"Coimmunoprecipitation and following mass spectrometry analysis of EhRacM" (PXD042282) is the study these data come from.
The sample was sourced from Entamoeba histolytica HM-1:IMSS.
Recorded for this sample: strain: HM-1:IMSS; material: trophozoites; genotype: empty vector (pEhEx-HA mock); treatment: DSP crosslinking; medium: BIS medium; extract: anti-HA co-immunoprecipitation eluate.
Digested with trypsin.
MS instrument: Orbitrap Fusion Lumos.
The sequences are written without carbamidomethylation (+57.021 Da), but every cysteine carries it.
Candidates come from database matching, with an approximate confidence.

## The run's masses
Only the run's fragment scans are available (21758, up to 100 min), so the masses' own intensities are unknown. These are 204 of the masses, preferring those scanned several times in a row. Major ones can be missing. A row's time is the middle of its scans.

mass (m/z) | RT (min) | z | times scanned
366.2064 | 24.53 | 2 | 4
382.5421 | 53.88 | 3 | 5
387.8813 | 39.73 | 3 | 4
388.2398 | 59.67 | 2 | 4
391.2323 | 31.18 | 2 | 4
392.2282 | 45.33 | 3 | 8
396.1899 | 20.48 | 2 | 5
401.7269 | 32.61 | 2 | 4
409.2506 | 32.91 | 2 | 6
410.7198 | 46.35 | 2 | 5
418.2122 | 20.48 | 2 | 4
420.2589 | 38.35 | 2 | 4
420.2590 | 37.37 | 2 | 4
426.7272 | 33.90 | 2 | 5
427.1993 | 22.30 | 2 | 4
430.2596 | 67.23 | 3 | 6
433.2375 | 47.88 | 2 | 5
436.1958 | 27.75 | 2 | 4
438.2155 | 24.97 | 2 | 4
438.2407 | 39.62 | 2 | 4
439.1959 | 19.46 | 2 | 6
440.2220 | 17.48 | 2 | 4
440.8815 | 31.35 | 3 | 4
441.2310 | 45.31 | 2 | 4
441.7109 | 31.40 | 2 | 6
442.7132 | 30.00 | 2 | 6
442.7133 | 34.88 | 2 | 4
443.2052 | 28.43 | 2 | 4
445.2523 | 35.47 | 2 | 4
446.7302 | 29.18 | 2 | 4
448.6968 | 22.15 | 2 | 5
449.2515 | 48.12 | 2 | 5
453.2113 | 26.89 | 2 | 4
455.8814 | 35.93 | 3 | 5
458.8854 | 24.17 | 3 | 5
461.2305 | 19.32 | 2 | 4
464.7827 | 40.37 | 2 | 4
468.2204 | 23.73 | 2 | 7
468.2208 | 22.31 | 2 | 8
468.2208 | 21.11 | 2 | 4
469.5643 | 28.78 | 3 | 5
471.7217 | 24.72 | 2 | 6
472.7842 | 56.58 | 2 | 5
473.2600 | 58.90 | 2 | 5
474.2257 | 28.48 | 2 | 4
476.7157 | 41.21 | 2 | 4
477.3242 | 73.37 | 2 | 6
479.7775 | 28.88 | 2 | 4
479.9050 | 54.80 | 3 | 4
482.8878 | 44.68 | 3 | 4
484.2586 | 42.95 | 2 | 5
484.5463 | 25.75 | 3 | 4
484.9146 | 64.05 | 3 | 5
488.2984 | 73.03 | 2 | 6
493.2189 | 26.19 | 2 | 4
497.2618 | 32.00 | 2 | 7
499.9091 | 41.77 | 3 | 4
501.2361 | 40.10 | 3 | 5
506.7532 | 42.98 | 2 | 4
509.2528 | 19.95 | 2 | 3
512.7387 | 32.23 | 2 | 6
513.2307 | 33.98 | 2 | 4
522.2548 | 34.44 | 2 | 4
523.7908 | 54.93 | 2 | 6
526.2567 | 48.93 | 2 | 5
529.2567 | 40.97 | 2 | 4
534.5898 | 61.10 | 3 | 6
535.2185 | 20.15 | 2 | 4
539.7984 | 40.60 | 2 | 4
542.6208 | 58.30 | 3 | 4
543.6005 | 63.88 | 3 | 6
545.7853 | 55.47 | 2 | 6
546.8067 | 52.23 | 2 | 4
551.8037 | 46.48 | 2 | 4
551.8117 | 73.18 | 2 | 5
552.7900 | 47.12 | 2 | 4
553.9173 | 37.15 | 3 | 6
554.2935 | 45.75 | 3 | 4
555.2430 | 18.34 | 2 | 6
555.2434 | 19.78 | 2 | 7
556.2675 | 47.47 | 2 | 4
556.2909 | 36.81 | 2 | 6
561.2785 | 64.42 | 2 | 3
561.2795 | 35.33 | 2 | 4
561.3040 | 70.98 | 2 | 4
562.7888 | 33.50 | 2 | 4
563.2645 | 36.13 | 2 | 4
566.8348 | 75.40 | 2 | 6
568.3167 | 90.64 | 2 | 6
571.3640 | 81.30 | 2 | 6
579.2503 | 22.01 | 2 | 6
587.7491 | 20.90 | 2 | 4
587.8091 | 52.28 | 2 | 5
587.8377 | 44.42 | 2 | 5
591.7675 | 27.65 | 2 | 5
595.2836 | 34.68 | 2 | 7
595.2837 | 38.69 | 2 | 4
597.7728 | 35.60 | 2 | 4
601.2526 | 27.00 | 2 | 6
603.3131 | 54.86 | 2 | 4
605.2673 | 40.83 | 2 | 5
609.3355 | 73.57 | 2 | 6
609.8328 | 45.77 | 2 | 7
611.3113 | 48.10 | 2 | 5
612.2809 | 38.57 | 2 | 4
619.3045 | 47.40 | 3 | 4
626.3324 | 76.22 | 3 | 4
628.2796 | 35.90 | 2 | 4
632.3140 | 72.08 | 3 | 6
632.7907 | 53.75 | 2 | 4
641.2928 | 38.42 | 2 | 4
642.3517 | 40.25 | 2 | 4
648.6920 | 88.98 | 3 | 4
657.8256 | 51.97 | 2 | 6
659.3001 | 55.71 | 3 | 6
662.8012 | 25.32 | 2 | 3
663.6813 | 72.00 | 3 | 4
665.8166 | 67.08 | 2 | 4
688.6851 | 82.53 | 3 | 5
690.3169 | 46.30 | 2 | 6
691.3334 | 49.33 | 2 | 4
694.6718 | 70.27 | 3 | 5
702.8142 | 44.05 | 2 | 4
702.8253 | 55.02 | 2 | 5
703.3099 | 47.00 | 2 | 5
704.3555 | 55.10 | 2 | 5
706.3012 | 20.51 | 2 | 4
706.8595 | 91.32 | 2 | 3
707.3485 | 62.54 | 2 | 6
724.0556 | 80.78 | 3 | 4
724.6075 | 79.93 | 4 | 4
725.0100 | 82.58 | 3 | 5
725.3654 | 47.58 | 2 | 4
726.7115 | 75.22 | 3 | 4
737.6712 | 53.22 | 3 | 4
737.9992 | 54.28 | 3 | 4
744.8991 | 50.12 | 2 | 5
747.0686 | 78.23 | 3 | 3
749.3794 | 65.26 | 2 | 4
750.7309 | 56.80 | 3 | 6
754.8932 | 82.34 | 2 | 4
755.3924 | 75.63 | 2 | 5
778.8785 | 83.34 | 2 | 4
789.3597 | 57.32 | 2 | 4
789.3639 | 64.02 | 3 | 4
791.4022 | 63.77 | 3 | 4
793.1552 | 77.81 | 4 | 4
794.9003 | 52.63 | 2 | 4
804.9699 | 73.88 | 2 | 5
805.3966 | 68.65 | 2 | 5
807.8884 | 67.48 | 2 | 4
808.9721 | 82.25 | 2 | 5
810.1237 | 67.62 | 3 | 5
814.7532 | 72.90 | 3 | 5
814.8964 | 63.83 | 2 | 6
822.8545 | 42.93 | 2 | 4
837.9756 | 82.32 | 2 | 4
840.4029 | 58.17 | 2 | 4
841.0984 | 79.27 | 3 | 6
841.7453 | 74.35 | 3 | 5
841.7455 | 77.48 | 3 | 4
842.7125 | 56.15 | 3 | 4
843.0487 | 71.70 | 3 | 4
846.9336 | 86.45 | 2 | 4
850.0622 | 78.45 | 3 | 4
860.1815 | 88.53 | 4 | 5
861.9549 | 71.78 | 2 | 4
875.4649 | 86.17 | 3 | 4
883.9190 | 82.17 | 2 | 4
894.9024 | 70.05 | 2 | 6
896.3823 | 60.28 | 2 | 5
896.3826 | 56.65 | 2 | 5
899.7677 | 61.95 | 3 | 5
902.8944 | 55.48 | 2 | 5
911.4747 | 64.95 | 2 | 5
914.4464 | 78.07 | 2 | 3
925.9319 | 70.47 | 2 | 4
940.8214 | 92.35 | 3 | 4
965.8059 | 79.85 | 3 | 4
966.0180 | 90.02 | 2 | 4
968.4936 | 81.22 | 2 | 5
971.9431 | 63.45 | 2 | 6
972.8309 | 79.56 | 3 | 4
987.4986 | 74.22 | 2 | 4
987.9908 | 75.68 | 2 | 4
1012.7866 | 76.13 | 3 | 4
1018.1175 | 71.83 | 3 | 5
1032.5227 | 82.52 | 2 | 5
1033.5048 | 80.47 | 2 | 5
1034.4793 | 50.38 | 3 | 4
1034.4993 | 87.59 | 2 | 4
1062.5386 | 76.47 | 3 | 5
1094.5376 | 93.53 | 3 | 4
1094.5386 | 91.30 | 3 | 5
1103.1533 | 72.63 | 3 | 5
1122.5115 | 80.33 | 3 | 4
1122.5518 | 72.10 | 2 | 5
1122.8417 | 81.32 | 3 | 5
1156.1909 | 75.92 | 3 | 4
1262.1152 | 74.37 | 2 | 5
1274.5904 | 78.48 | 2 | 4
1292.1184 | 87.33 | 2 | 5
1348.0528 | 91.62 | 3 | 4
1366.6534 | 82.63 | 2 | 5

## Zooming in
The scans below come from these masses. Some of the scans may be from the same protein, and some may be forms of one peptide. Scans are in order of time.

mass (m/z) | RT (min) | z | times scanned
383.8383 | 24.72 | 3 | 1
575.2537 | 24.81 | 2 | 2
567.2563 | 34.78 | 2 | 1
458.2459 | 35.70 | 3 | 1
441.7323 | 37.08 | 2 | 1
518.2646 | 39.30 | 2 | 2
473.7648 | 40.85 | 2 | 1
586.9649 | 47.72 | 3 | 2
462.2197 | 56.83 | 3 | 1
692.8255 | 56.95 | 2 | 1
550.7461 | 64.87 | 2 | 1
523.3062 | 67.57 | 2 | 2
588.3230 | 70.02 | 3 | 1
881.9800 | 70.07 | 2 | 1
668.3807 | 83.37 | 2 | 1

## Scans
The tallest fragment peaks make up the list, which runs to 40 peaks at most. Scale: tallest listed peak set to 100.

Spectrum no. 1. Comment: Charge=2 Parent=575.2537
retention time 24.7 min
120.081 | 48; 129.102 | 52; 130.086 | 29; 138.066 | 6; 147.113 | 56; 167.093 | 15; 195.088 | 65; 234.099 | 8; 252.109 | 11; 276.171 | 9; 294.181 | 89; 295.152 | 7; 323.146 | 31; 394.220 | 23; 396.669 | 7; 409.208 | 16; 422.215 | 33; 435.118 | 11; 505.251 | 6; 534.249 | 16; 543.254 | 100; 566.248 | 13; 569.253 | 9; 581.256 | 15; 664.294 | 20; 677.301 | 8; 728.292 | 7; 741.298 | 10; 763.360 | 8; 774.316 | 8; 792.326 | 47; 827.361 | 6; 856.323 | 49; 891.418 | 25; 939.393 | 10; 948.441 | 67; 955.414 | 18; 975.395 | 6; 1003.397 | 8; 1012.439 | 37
Sequence: HGGAVM[Oxidation]GDDFK
ID confidence: 0.99
Source protein: Inositol-3-phosphate synthase (EHI_070720, C4M5S9)
Interpreted peaks: Imm-F 120.081; y1-H2O 129.102; y1-NH3 130.086; y1 147.113; a2 167.093; b2 195.088; b3-H2O 234.099; b3 252.109; y2-H2O 276.171; y2 294.181; a4 295.152; b4 323.146; a5 394.220; y3 409.208; b5 422.215; internal M[Oxidation]GDD 435.118; b6-CH4SO 505.251; p-CH4SO^2 543.254; p-H2O^2 566.248; b6 569.253; y5 581.256; y6-CH4SO 664.294; b8-CH4SO 677.301; y6 728.292; b8 741.298; y7-CH4SO 763.360; b9-CH4SO 792.326; y7 827.361; b9 856.323; y9-CH4SO 891.418; b10-CH4SO 939.393; y10-CH4SO 948.441; y9 955.414; a10 975.395; b10 1003.397; y10 1012.439

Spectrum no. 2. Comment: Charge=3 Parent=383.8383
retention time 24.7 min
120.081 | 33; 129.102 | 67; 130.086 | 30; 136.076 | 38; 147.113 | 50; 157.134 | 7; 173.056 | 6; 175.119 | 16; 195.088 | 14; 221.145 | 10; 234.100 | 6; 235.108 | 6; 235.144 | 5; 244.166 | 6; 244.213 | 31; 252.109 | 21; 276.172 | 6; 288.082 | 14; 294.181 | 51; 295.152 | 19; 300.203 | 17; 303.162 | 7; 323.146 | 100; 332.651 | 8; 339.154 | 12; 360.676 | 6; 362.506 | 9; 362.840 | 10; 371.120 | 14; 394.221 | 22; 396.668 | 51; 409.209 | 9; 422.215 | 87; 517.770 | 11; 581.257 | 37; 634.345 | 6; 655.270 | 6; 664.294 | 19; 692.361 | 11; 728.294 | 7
The same neutral mass as scan 1, at another charge and at about the same time. Recurring here: scan 1's b3, b4, b5, y1, y2, y3, y5 and y6.
Sequence: HGGAVM[Oxidation]GDDFK
ID confidence: 0.99
Source protein: Inositol-3-phosphate synthase (EHI_070720, C4M5S9)
Interpreted peaks: Imm-F 120.081; y1-H2O 129.102; y1-NH3 130.086; y1 147.113; internal GD 173.056; b2 195.088; b3-H2O 234.100; b3 252.109; y2-H2O 276.172; internal GDD 288.082; y2 294.181; a4 295.152; b4 323.146; p-CH4SO^3 362.506; p-CH4SO^3 13C 362.840; a5 394.221; y3 409.209; b5 422.215; y5 581.257; y6-CH4SO 664.294; y6 728.294

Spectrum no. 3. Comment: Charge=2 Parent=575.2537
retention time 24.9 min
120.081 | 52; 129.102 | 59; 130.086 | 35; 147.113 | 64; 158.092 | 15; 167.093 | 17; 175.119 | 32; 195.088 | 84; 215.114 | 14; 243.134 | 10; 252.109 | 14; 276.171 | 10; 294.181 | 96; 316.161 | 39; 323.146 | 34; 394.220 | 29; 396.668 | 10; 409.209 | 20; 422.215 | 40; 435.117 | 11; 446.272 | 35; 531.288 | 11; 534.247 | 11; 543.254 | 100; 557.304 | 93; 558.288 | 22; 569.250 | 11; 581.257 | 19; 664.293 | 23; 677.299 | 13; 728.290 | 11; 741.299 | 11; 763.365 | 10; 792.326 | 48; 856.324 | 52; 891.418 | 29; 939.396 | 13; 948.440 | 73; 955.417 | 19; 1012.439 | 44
Same precursor as scan 1 and at about the same time. Shared peaks include scan 1's b9, y1, y2, y3, y5, y6, y9 and y10.
Sequence: HGGAVM[Oxidation]GDDFK
ID confidence: 0.99
Source protein: Inositol-3-phosphate synthase (EHI_070720, C4M5S9)
Interpreted peaks: Imm-F 120.081; y1-H2O 129.102; y1-NH3 130.086; y1 147.113; a2 167.093; b2 195.088; b3 252.109; y2-H2O 276.171; y2 294.181; b4 323.146; a5 394.220; y3 409.209; b5 422.215; internal M[Oxidation]GDD 435.117; p-CH4SO^2 543.254; b6 569.250; y5 581.257; y6-CH4SO 664.293; b8-CH4SO 677.299; y6 728.290; b8 741.299; y7-CH4SO 763.365; b9-CH4SO 792.326; b9 856.324; y9-CH4SO 891.418; b10-CH4SO 939.396; y10-CH4SO 948.440; y9 955.417; y10 1012.439

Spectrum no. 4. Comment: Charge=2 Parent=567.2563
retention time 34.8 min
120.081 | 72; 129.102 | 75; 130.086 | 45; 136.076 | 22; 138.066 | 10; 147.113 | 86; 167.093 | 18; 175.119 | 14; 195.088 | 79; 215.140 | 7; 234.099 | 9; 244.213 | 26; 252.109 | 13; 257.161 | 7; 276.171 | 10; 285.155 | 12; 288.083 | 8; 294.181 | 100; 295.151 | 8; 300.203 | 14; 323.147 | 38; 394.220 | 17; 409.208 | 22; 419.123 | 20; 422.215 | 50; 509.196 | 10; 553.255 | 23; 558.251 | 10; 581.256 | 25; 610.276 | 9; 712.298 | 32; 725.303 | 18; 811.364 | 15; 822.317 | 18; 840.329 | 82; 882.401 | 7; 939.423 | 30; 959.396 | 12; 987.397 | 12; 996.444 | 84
Against scan 1, this peptide measures about 15.99 Da lighter. Recurring here: scan 1's b2, b3, b4, b5, y1, y2, y3 and y5. Shifted by that mass: scan 1's b6 to 553.255, b8 to 725.303, b9 to 840.329, b10 to 987.397, y6 to 712.298.
Sequence: HGGAVMGDDFK
ID confidence: 0.99
Source protein: Inositol-3-phosphate synthase (EHI_070720, C4M5S9)
Interpreted peaks: Imm-F 120.081; y1-H2O 129.102; y1-NH3 130.086; y1 147.113; a2 167.093; b2 195.088; b3-H2O 234.099; b3 252.109; y2-H2O 276.171; internal GGAV 285.155; internal GDD 288.083; y2 294.181; a4 295.151; b4 323.147; a5 394.220; y3 409.208; internal MGDD 419.123; b5 422.215; b6 553.255; p-H2O^2 558.251; y5 581.256; b7 610.276; y6 712.298; b8 725.303; y7 811.364; b9-H2O 822.317; b9 840.329; y8 882.401; y9 939.423; b10 987.397; y10 996.444

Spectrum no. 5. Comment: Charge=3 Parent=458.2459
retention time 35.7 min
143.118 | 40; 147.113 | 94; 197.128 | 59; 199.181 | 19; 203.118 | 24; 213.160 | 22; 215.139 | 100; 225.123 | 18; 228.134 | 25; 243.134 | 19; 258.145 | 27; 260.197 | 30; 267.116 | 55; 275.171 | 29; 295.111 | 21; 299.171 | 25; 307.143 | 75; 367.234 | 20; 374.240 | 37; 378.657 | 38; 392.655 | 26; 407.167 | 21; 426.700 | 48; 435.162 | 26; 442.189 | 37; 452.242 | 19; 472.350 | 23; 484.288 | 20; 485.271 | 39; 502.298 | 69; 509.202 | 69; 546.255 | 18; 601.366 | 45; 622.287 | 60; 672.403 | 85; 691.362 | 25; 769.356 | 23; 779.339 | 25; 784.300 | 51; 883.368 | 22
Sequence: EGEHPDHVIVIK
ID confidence: 0.90
Source protein: Inositol-3-phosphate synthase (EHI_070720, C4M5S9)
Interpreted peaks: y1 147.113; y2 260.197; b7-H2O^2 392.655; b4-H2O 435.162; b8-H2O^2 442.189; p-H2O^3 452.242; y4 472.350; b7-H2O 784.300; b8-H2O 883.368
Probable second peptide in the scan: ELAVQVQK/2 at m/z 457.77, with b2 243.134; y2 275.171; y3 374.240; y4 502.298; y5 601.366; y6 672.403

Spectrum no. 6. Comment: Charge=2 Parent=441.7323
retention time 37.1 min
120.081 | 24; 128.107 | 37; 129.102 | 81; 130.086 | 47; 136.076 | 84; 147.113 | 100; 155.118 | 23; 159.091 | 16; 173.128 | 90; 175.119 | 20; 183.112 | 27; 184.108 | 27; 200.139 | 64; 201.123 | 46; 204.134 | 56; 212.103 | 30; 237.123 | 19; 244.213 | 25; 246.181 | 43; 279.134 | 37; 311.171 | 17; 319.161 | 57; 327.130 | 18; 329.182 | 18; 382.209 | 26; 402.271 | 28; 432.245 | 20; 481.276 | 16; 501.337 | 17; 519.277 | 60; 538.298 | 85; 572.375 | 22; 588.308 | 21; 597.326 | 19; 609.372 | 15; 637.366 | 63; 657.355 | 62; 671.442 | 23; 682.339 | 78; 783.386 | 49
Sequence: VTYSIDGK
ID confidence: 0.99
Source protein: Inositol-3-phosphate synthase (EHI_070720, C4M5S9)
Interpreted peaks: y1-H2O 129.102; y1-NH3 130.086; Imm-Y 136.076; y1 147.113; a2 173.128; b2-H2O 183.112; b2 201.123; y2 204.134; y3 319.161; y4 432.245; y5 519.277; y6 682.339; y7 783.386

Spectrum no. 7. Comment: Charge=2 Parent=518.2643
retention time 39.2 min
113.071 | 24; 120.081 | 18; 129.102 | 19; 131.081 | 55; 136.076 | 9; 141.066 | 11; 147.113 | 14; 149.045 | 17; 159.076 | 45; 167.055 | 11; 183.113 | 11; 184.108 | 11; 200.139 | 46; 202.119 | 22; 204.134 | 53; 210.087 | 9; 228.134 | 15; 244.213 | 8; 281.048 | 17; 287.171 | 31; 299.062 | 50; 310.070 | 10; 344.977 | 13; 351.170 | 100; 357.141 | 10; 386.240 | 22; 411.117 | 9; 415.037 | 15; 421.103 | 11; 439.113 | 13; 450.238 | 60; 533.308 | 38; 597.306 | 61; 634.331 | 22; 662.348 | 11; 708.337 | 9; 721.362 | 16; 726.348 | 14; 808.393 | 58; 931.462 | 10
Sequence: NLSSPSQFR
ID confidence: 0.99
Source protein: Inositol-3-phosphate synthase (EHI_070720, C4M5S9)
Interpreted peaks: Imm-F 120.081; a2 200.139; b2 228.134; a3 287.171; y5 634.331; y6 721.362; y7 808.393

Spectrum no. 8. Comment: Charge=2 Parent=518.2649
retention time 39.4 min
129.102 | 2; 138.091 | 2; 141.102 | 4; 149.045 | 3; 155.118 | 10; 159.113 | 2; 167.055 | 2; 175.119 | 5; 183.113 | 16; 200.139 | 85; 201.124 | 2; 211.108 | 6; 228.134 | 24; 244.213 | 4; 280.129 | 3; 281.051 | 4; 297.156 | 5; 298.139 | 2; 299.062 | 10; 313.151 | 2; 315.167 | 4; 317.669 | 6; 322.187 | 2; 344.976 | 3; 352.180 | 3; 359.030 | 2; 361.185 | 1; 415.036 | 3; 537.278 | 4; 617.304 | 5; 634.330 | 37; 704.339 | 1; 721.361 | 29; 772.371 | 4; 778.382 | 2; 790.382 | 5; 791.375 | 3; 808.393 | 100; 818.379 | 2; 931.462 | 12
The same precursor as scan 7 and at about the same time. Shared peaks include scan 7's b2, y5, y6 and y7.
Sequence: NLSSPSQFR
ID confidence: 0.99
Source protein: Inositol-3-phosphate synthase (EHI_070720, C4M5S9)
Interpreted peaks: y1 175.119; internal LS-H2O 183.113; a2 200.139; internal LS 201.124; b2-NH3 211.108; b2 228.134; b3-H2O 297.156; b3-NH3 298.139; internal PSQ 313.151; b3 315.167; y5^2 317.669; y2 322.187; y6-H2O^2 352.180; y6^2 361.185; y4 537.278; y5-NH3 617.304; y5 634.330; y6-NH3 704.339; y6 721.361; y7-H2O 790.382; y7-NH3 791.375; y7 808.393

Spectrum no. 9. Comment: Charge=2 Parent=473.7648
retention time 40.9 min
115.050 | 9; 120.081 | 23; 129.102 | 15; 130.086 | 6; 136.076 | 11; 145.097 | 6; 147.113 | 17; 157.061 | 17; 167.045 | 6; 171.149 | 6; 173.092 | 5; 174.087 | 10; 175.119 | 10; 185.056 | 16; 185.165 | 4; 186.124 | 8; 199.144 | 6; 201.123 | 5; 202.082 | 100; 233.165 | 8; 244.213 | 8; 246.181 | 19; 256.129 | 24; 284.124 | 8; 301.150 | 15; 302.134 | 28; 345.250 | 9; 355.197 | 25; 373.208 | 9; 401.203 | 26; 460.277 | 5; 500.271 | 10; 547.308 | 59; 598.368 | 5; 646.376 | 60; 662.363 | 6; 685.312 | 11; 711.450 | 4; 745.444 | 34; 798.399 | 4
Sequence: SNVVSDVVK
ID confidence: 0.99
Source protein: Inositol-3-phosphate synthase (EHI_070720, C4M5S9)
Interpreted peaks: y1-H2O 129.102; y1-NH3 130.086; y1 147.113; internal VV-CO 171.149; a2 174.087; b2-NH3 185.056; internal VV 199.144; b2 202.082; y2 246.181; b3-NH3 284.124; b3 301.150; internal VSD 302.134; y3 345.250; internal VVSD 401.203; y4 460.277; y5 547.308; y6 646.376; y7 745.444

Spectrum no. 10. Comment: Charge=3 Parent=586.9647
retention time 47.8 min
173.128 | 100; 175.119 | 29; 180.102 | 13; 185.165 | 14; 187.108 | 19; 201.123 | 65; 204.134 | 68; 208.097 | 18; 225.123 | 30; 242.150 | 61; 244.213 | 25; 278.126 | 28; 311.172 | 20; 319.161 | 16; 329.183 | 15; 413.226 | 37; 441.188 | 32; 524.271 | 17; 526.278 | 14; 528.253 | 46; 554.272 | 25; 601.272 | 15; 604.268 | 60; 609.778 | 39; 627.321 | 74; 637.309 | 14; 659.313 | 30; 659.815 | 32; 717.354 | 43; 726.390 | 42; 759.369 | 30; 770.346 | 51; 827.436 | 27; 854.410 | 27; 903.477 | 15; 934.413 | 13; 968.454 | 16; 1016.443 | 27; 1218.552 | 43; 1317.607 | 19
Sequence: LQSIVSYNHLGNNDGK
ID confidence: 0.99
Source protein: Inositol-3-phosphate synthase (EHI_070720, C4M5S9)
Interpreted peaks: internal SI-CO 173.128; y2-NH3 187.108; internal SI 201.123; y2 204.134; b2-NH3 225.123; b2 242.150; b3-H2O 311.172; y3 319.161; b3 329.183; internal YNHL 528.253; y6 604.268; y11^2 609.778; y12^2 659.313; y12^2 13C 659.815; y7 717.354; y14^2 759.369; y8 854.410; y9 968.454; y11 1218.552; y12 1317.607

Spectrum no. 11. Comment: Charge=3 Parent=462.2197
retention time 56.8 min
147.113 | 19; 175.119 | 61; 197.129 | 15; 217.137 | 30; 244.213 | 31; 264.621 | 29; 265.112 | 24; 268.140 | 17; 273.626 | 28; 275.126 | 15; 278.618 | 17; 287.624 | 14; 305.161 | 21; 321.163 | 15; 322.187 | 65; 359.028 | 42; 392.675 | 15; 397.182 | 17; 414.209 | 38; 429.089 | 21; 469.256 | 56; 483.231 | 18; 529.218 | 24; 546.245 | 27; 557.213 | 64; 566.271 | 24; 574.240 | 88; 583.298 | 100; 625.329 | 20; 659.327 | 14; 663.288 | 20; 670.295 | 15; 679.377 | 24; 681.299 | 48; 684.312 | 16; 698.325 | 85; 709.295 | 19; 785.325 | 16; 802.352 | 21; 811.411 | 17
Sequence: QRECLDNFFR
ID confidence: 0.99
Source protein: Inositol-3-phosphate synthase (EHI_070720, C4M5S9)
Interpreted peaks: y1 175.119; b2-NH3 268.140; b4-H2O^2 278.618; b4^2 287.624; y2-NH3 305.161; y2 322.187; b6-H2O^2 392.675; b3-NH3 397.182; b3 414.209; y3 469.256; a4 546.245; b4-NH3 557.213; y4-NH3 566.271; b4 574.240; y4 583.298; b5-NH3 670.295; y5-NH3 681.299; y5 698.325; b6-NH3 785.325; b6 802.352; y6 811.411

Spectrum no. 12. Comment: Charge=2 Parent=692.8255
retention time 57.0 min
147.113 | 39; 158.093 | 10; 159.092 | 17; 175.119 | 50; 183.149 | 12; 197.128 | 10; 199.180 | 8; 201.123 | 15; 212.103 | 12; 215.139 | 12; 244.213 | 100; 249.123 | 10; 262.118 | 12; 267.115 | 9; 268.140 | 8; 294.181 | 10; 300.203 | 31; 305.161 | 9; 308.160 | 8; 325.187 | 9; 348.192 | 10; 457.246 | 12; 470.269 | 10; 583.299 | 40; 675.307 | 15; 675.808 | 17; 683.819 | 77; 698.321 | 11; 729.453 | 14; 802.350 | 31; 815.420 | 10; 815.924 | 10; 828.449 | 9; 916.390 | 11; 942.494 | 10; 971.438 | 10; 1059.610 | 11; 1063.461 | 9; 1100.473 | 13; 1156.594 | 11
Same neutral mass as scan 11, in a different charge state and at about the same time. Recurring here: scan 11's b6, y1, y4 and y5.
Sequence: QRECLDNFFR
ID confidence: 0.99
Source protein: Inositol-3-phosphate synthase (EHI_070720, C4M5S9)
Interpreted peaks: y1-NH3 158.093; y1 175.119; b2-NH3 268.140; y2-NH3 305.161; y4 583.299; p-H2O^2 683.819; y5 698.321; b6 802.350; b7 916.390; y7 971.438; b8 1063.461; y8 1100.473

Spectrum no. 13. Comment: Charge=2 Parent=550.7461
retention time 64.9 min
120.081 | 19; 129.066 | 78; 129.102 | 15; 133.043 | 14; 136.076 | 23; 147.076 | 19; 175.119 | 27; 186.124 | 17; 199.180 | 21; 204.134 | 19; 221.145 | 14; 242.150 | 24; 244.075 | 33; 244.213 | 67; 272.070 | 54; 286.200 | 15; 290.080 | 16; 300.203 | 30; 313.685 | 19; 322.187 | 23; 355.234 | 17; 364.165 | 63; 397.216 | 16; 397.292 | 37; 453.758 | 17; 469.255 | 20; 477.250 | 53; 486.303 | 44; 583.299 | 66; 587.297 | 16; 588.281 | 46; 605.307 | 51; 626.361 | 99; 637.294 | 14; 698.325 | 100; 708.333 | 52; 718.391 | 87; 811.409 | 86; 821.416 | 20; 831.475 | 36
Against scan 12, the neutral mass is about 284.16 Da lighter. Shared peaks include that scan's y1, y4 and y5.
Sequence: ECLDNFFR
ID confidence: 0.99
Source protein: Inositol-3-phosphate synthase (EHI_070720, C4M5S9)
Interpreted peaks: Imm-F 120.081; Imm-C(cam) 133.043; y1 175.119; b2-H2O 272.070; b2 290.080; y2 322.187; y3 469.255; y4 583.299; y5 698.325; y6 811.409

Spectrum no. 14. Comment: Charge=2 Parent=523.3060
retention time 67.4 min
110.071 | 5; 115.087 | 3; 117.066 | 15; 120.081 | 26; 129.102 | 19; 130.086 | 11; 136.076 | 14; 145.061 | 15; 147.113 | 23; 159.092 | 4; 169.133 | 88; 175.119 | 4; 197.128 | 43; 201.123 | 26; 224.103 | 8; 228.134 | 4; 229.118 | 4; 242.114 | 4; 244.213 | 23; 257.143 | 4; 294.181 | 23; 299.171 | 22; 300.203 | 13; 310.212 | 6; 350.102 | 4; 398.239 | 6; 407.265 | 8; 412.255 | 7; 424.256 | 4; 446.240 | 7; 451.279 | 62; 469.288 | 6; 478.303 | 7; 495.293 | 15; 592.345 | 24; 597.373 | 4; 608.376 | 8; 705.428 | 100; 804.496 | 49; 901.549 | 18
Sequence: GSPVINALFK
ID confidence: 0.99
Source protein: Inositol-3-phosphate synthase (EHI_070720, C4M5S9)
Interpreted peaks: a2 117.066; Imm-F 120.081; y1-H2O 129.102; y1-NH3 130.086; b2 145.061; y1 147.113; internal PV-CO 169.133; internal PV 197.128; b3-H2O 224.103; internal IN 228.134; b3 242.114; y2 294.181; internal INA 299.171; internal PVI 310.212; internal VINA 398.239; y3 407.265; internal INAL 412.255; internal PVIN 424.256; internal NALF 446.240; y8^2 451.279; y4 478.303; internal PVINA 495.293; y5 592.345; internal PVINAL 608.376; y6 705.428; y7 804.496; y8 901.549

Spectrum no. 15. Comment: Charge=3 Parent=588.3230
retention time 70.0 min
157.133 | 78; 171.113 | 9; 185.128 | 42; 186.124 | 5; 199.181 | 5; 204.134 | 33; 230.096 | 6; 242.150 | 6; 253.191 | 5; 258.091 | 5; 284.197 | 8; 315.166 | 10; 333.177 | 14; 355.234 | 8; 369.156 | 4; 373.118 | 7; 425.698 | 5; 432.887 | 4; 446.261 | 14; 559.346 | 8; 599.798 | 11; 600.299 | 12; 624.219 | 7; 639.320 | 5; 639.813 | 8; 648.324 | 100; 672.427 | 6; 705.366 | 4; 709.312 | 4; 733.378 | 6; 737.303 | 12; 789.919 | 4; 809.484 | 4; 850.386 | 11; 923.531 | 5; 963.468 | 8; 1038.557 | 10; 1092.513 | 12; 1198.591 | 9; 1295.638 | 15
Sequence: ALLGLPCDNHLLLEGK
ID confidence: 0.99
Source protein: Inositol-3-phosphate synthase (EHI_070720, C4M5S9)
Interpreted peaks: a2 157.133; internal LG 171.113; b2 185.128; y2-H2O 186.124; y2 204.134; internal PC-CO 230.096; internal PC 258.091; internal LLG 284.197; y3-H2O 315.166; y3 333.177; b4 355.234; internal PCD 373.118; y4 446.261; y5 559.346; y10^2 599.798; y10^2 13C 600.299; internal PCDNH 624.219; y11-H2O^2 639.320; y11-NH3^2 639.813; y11^2 648.324; y6 672.427; y13^2 733.378; internal PCDNHL 737.303; y14^2 789.919; y7 809.484; y8 923.531; y9 1038.557; y10 1198.591; y11 1295.638

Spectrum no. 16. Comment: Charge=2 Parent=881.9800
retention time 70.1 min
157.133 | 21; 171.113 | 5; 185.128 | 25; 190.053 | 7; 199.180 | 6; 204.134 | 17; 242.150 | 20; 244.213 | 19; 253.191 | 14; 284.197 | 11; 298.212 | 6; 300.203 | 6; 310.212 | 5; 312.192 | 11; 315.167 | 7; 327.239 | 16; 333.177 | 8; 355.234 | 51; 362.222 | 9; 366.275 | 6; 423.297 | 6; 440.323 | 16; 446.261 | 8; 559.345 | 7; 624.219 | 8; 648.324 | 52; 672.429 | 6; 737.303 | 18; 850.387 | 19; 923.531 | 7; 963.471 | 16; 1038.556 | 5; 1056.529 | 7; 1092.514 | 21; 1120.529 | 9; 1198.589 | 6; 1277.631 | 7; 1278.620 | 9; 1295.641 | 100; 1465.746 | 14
Same neutral mass as scan 15, in a different charge state and at about the same time. Recurring here: scan 15's y4, y5, y6, y8, y9, y10, y11 and y11^2.
Sequence: ALLGLPCDNHLLLEGK
ID confidence: 0.99
Source protein: Inositol-3-phosphate synthase (EHI_070720, C4M5S9)
Interpreted peaks: a2 157.133; internal LG 171.113; b2 185.128; y2 204.134; internal LLG 284.197; b3 298.212; y3-H2O 315.167; a4 327.239; y3 333.177; b4 355.234; y4 446.261; y5 559.345; internal PCDNH 624.219; y11^2 648.324; y6 672.429; internal PCDNHL 737.303; y8 923.531; y9 1038.556; y10 1198.589; y11-H2O 1277.631; y11-NH3 1278.620; y11 1295.641; y13 1465.746

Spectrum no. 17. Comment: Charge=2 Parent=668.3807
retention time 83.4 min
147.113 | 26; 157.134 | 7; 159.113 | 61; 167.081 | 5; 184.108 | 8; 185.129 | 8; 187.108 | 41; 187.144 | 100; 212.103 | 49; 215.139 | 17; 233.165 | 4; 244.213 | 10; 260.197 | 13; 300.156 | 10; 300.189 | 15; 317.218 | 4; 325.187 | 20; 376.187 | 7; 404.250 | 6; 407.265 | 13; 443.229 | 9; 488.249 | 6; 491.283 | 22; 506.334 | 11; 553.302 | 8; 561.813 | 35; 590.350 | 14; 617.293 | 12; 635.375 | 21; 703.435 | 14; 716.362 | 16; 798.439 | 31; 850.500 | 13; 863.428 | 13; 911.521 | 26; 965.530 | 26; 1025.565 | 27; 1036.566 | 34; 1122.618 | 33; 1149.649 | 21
Sequence: SVLADFLVSSGLK
ID confidence: 0.99
Source protein: Inositol-3-phosphate synthase (EHI_070720, C4M5S9)
Interpreted peaks: y1 147.113; a2 159.113; b2 187.108; y2 260.197; internal LAD 300.156; b3 300.189; y3 317.218; internal DFL 376.187; y4 404.250; y5 491.283; y6 590.350; y7 703.435; y8 850.500; y9 965.530; y10 1036.566; y11 1149.649
Probable second peptide in the scan: TLPNLYEVFIK/2 at m/z 668.88, with b2 215.139; y3 407.265; y4 506.334; y5 635.375; y6 798.439; y7 911.521; y8 1025.565; y9 1122.618

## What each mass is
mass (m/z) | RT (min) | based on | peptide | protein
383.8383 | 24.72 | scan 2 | HGGAVM[Oxidation]GDDFK | Inositol-3-phosphate synthase (C4M5S9)
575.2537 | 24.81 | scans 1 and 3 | HGGAVM[Oxidation]GDDFK | Inositol-3-phosphate synthase (C4M5S9)
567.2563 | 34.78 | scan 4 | HGGAVMGDDFK | Inositol-3-phosphate synthase (C4M5S9)
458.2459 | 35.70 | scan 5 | EGEHPDHVIVIK | Inositol-3-phosphate synthase (C4M5S9)
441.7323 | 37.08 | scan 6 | VTYSIDGK | Inositol-3-phosphate synthase (C4M5S9)
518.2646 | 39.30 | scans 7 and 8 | NLSSPSQFR | Inositol-3-phosphate synthase (C4M5S9)
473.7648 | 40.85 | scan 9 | SNVVSDVVK | Inositol-3-phosphate synthase (C4M5S9)
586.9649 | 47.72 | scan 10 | LQSIVSYNHLGNNDGK | Inositol-3-phosphate synthase (C4M5S9)
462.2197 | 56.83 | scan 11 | QRECLDNFFR | Inositol-3-phosphate synthase (C4M5S9)
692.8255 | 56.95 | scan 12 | QRECLDNFFR | Inositol-3-phosphate synthase (C4M5S9)
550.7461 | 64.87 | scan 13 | ECLDNFFR | Inositol-3-phosphate synthase (C4M5S9)
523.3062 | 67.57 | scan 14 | GSPVINALFK | Inositol-3-phosphate synthase (C4M5S9)
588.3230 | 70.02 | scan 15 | ALLGLPCDNHLLLEGK | Inositol-3-phosphate synthase (C4M5S9)
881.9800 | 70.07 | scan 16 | ALLGLPCDNHLLLEGK | Inositol-3-phosphate synthase (C4M5S9)
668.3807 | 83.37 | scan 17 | SVLADFLVSSGLK | Inositol-3-phosphate synthase (C4M5S9)

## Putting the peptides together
- Scans 1, 2, 3, 4, 5, 6, 7, 8, 9, 10, 11, 12, 13, 14, 15, 16 and 17: 11 peptides of Inositol-3-phosphate synthase (EHI_070720, C4M5S9). These scans cover residues 292-302, 310-347, 354-362, 370-381, 437-444 and 468-503 of its 508 residues.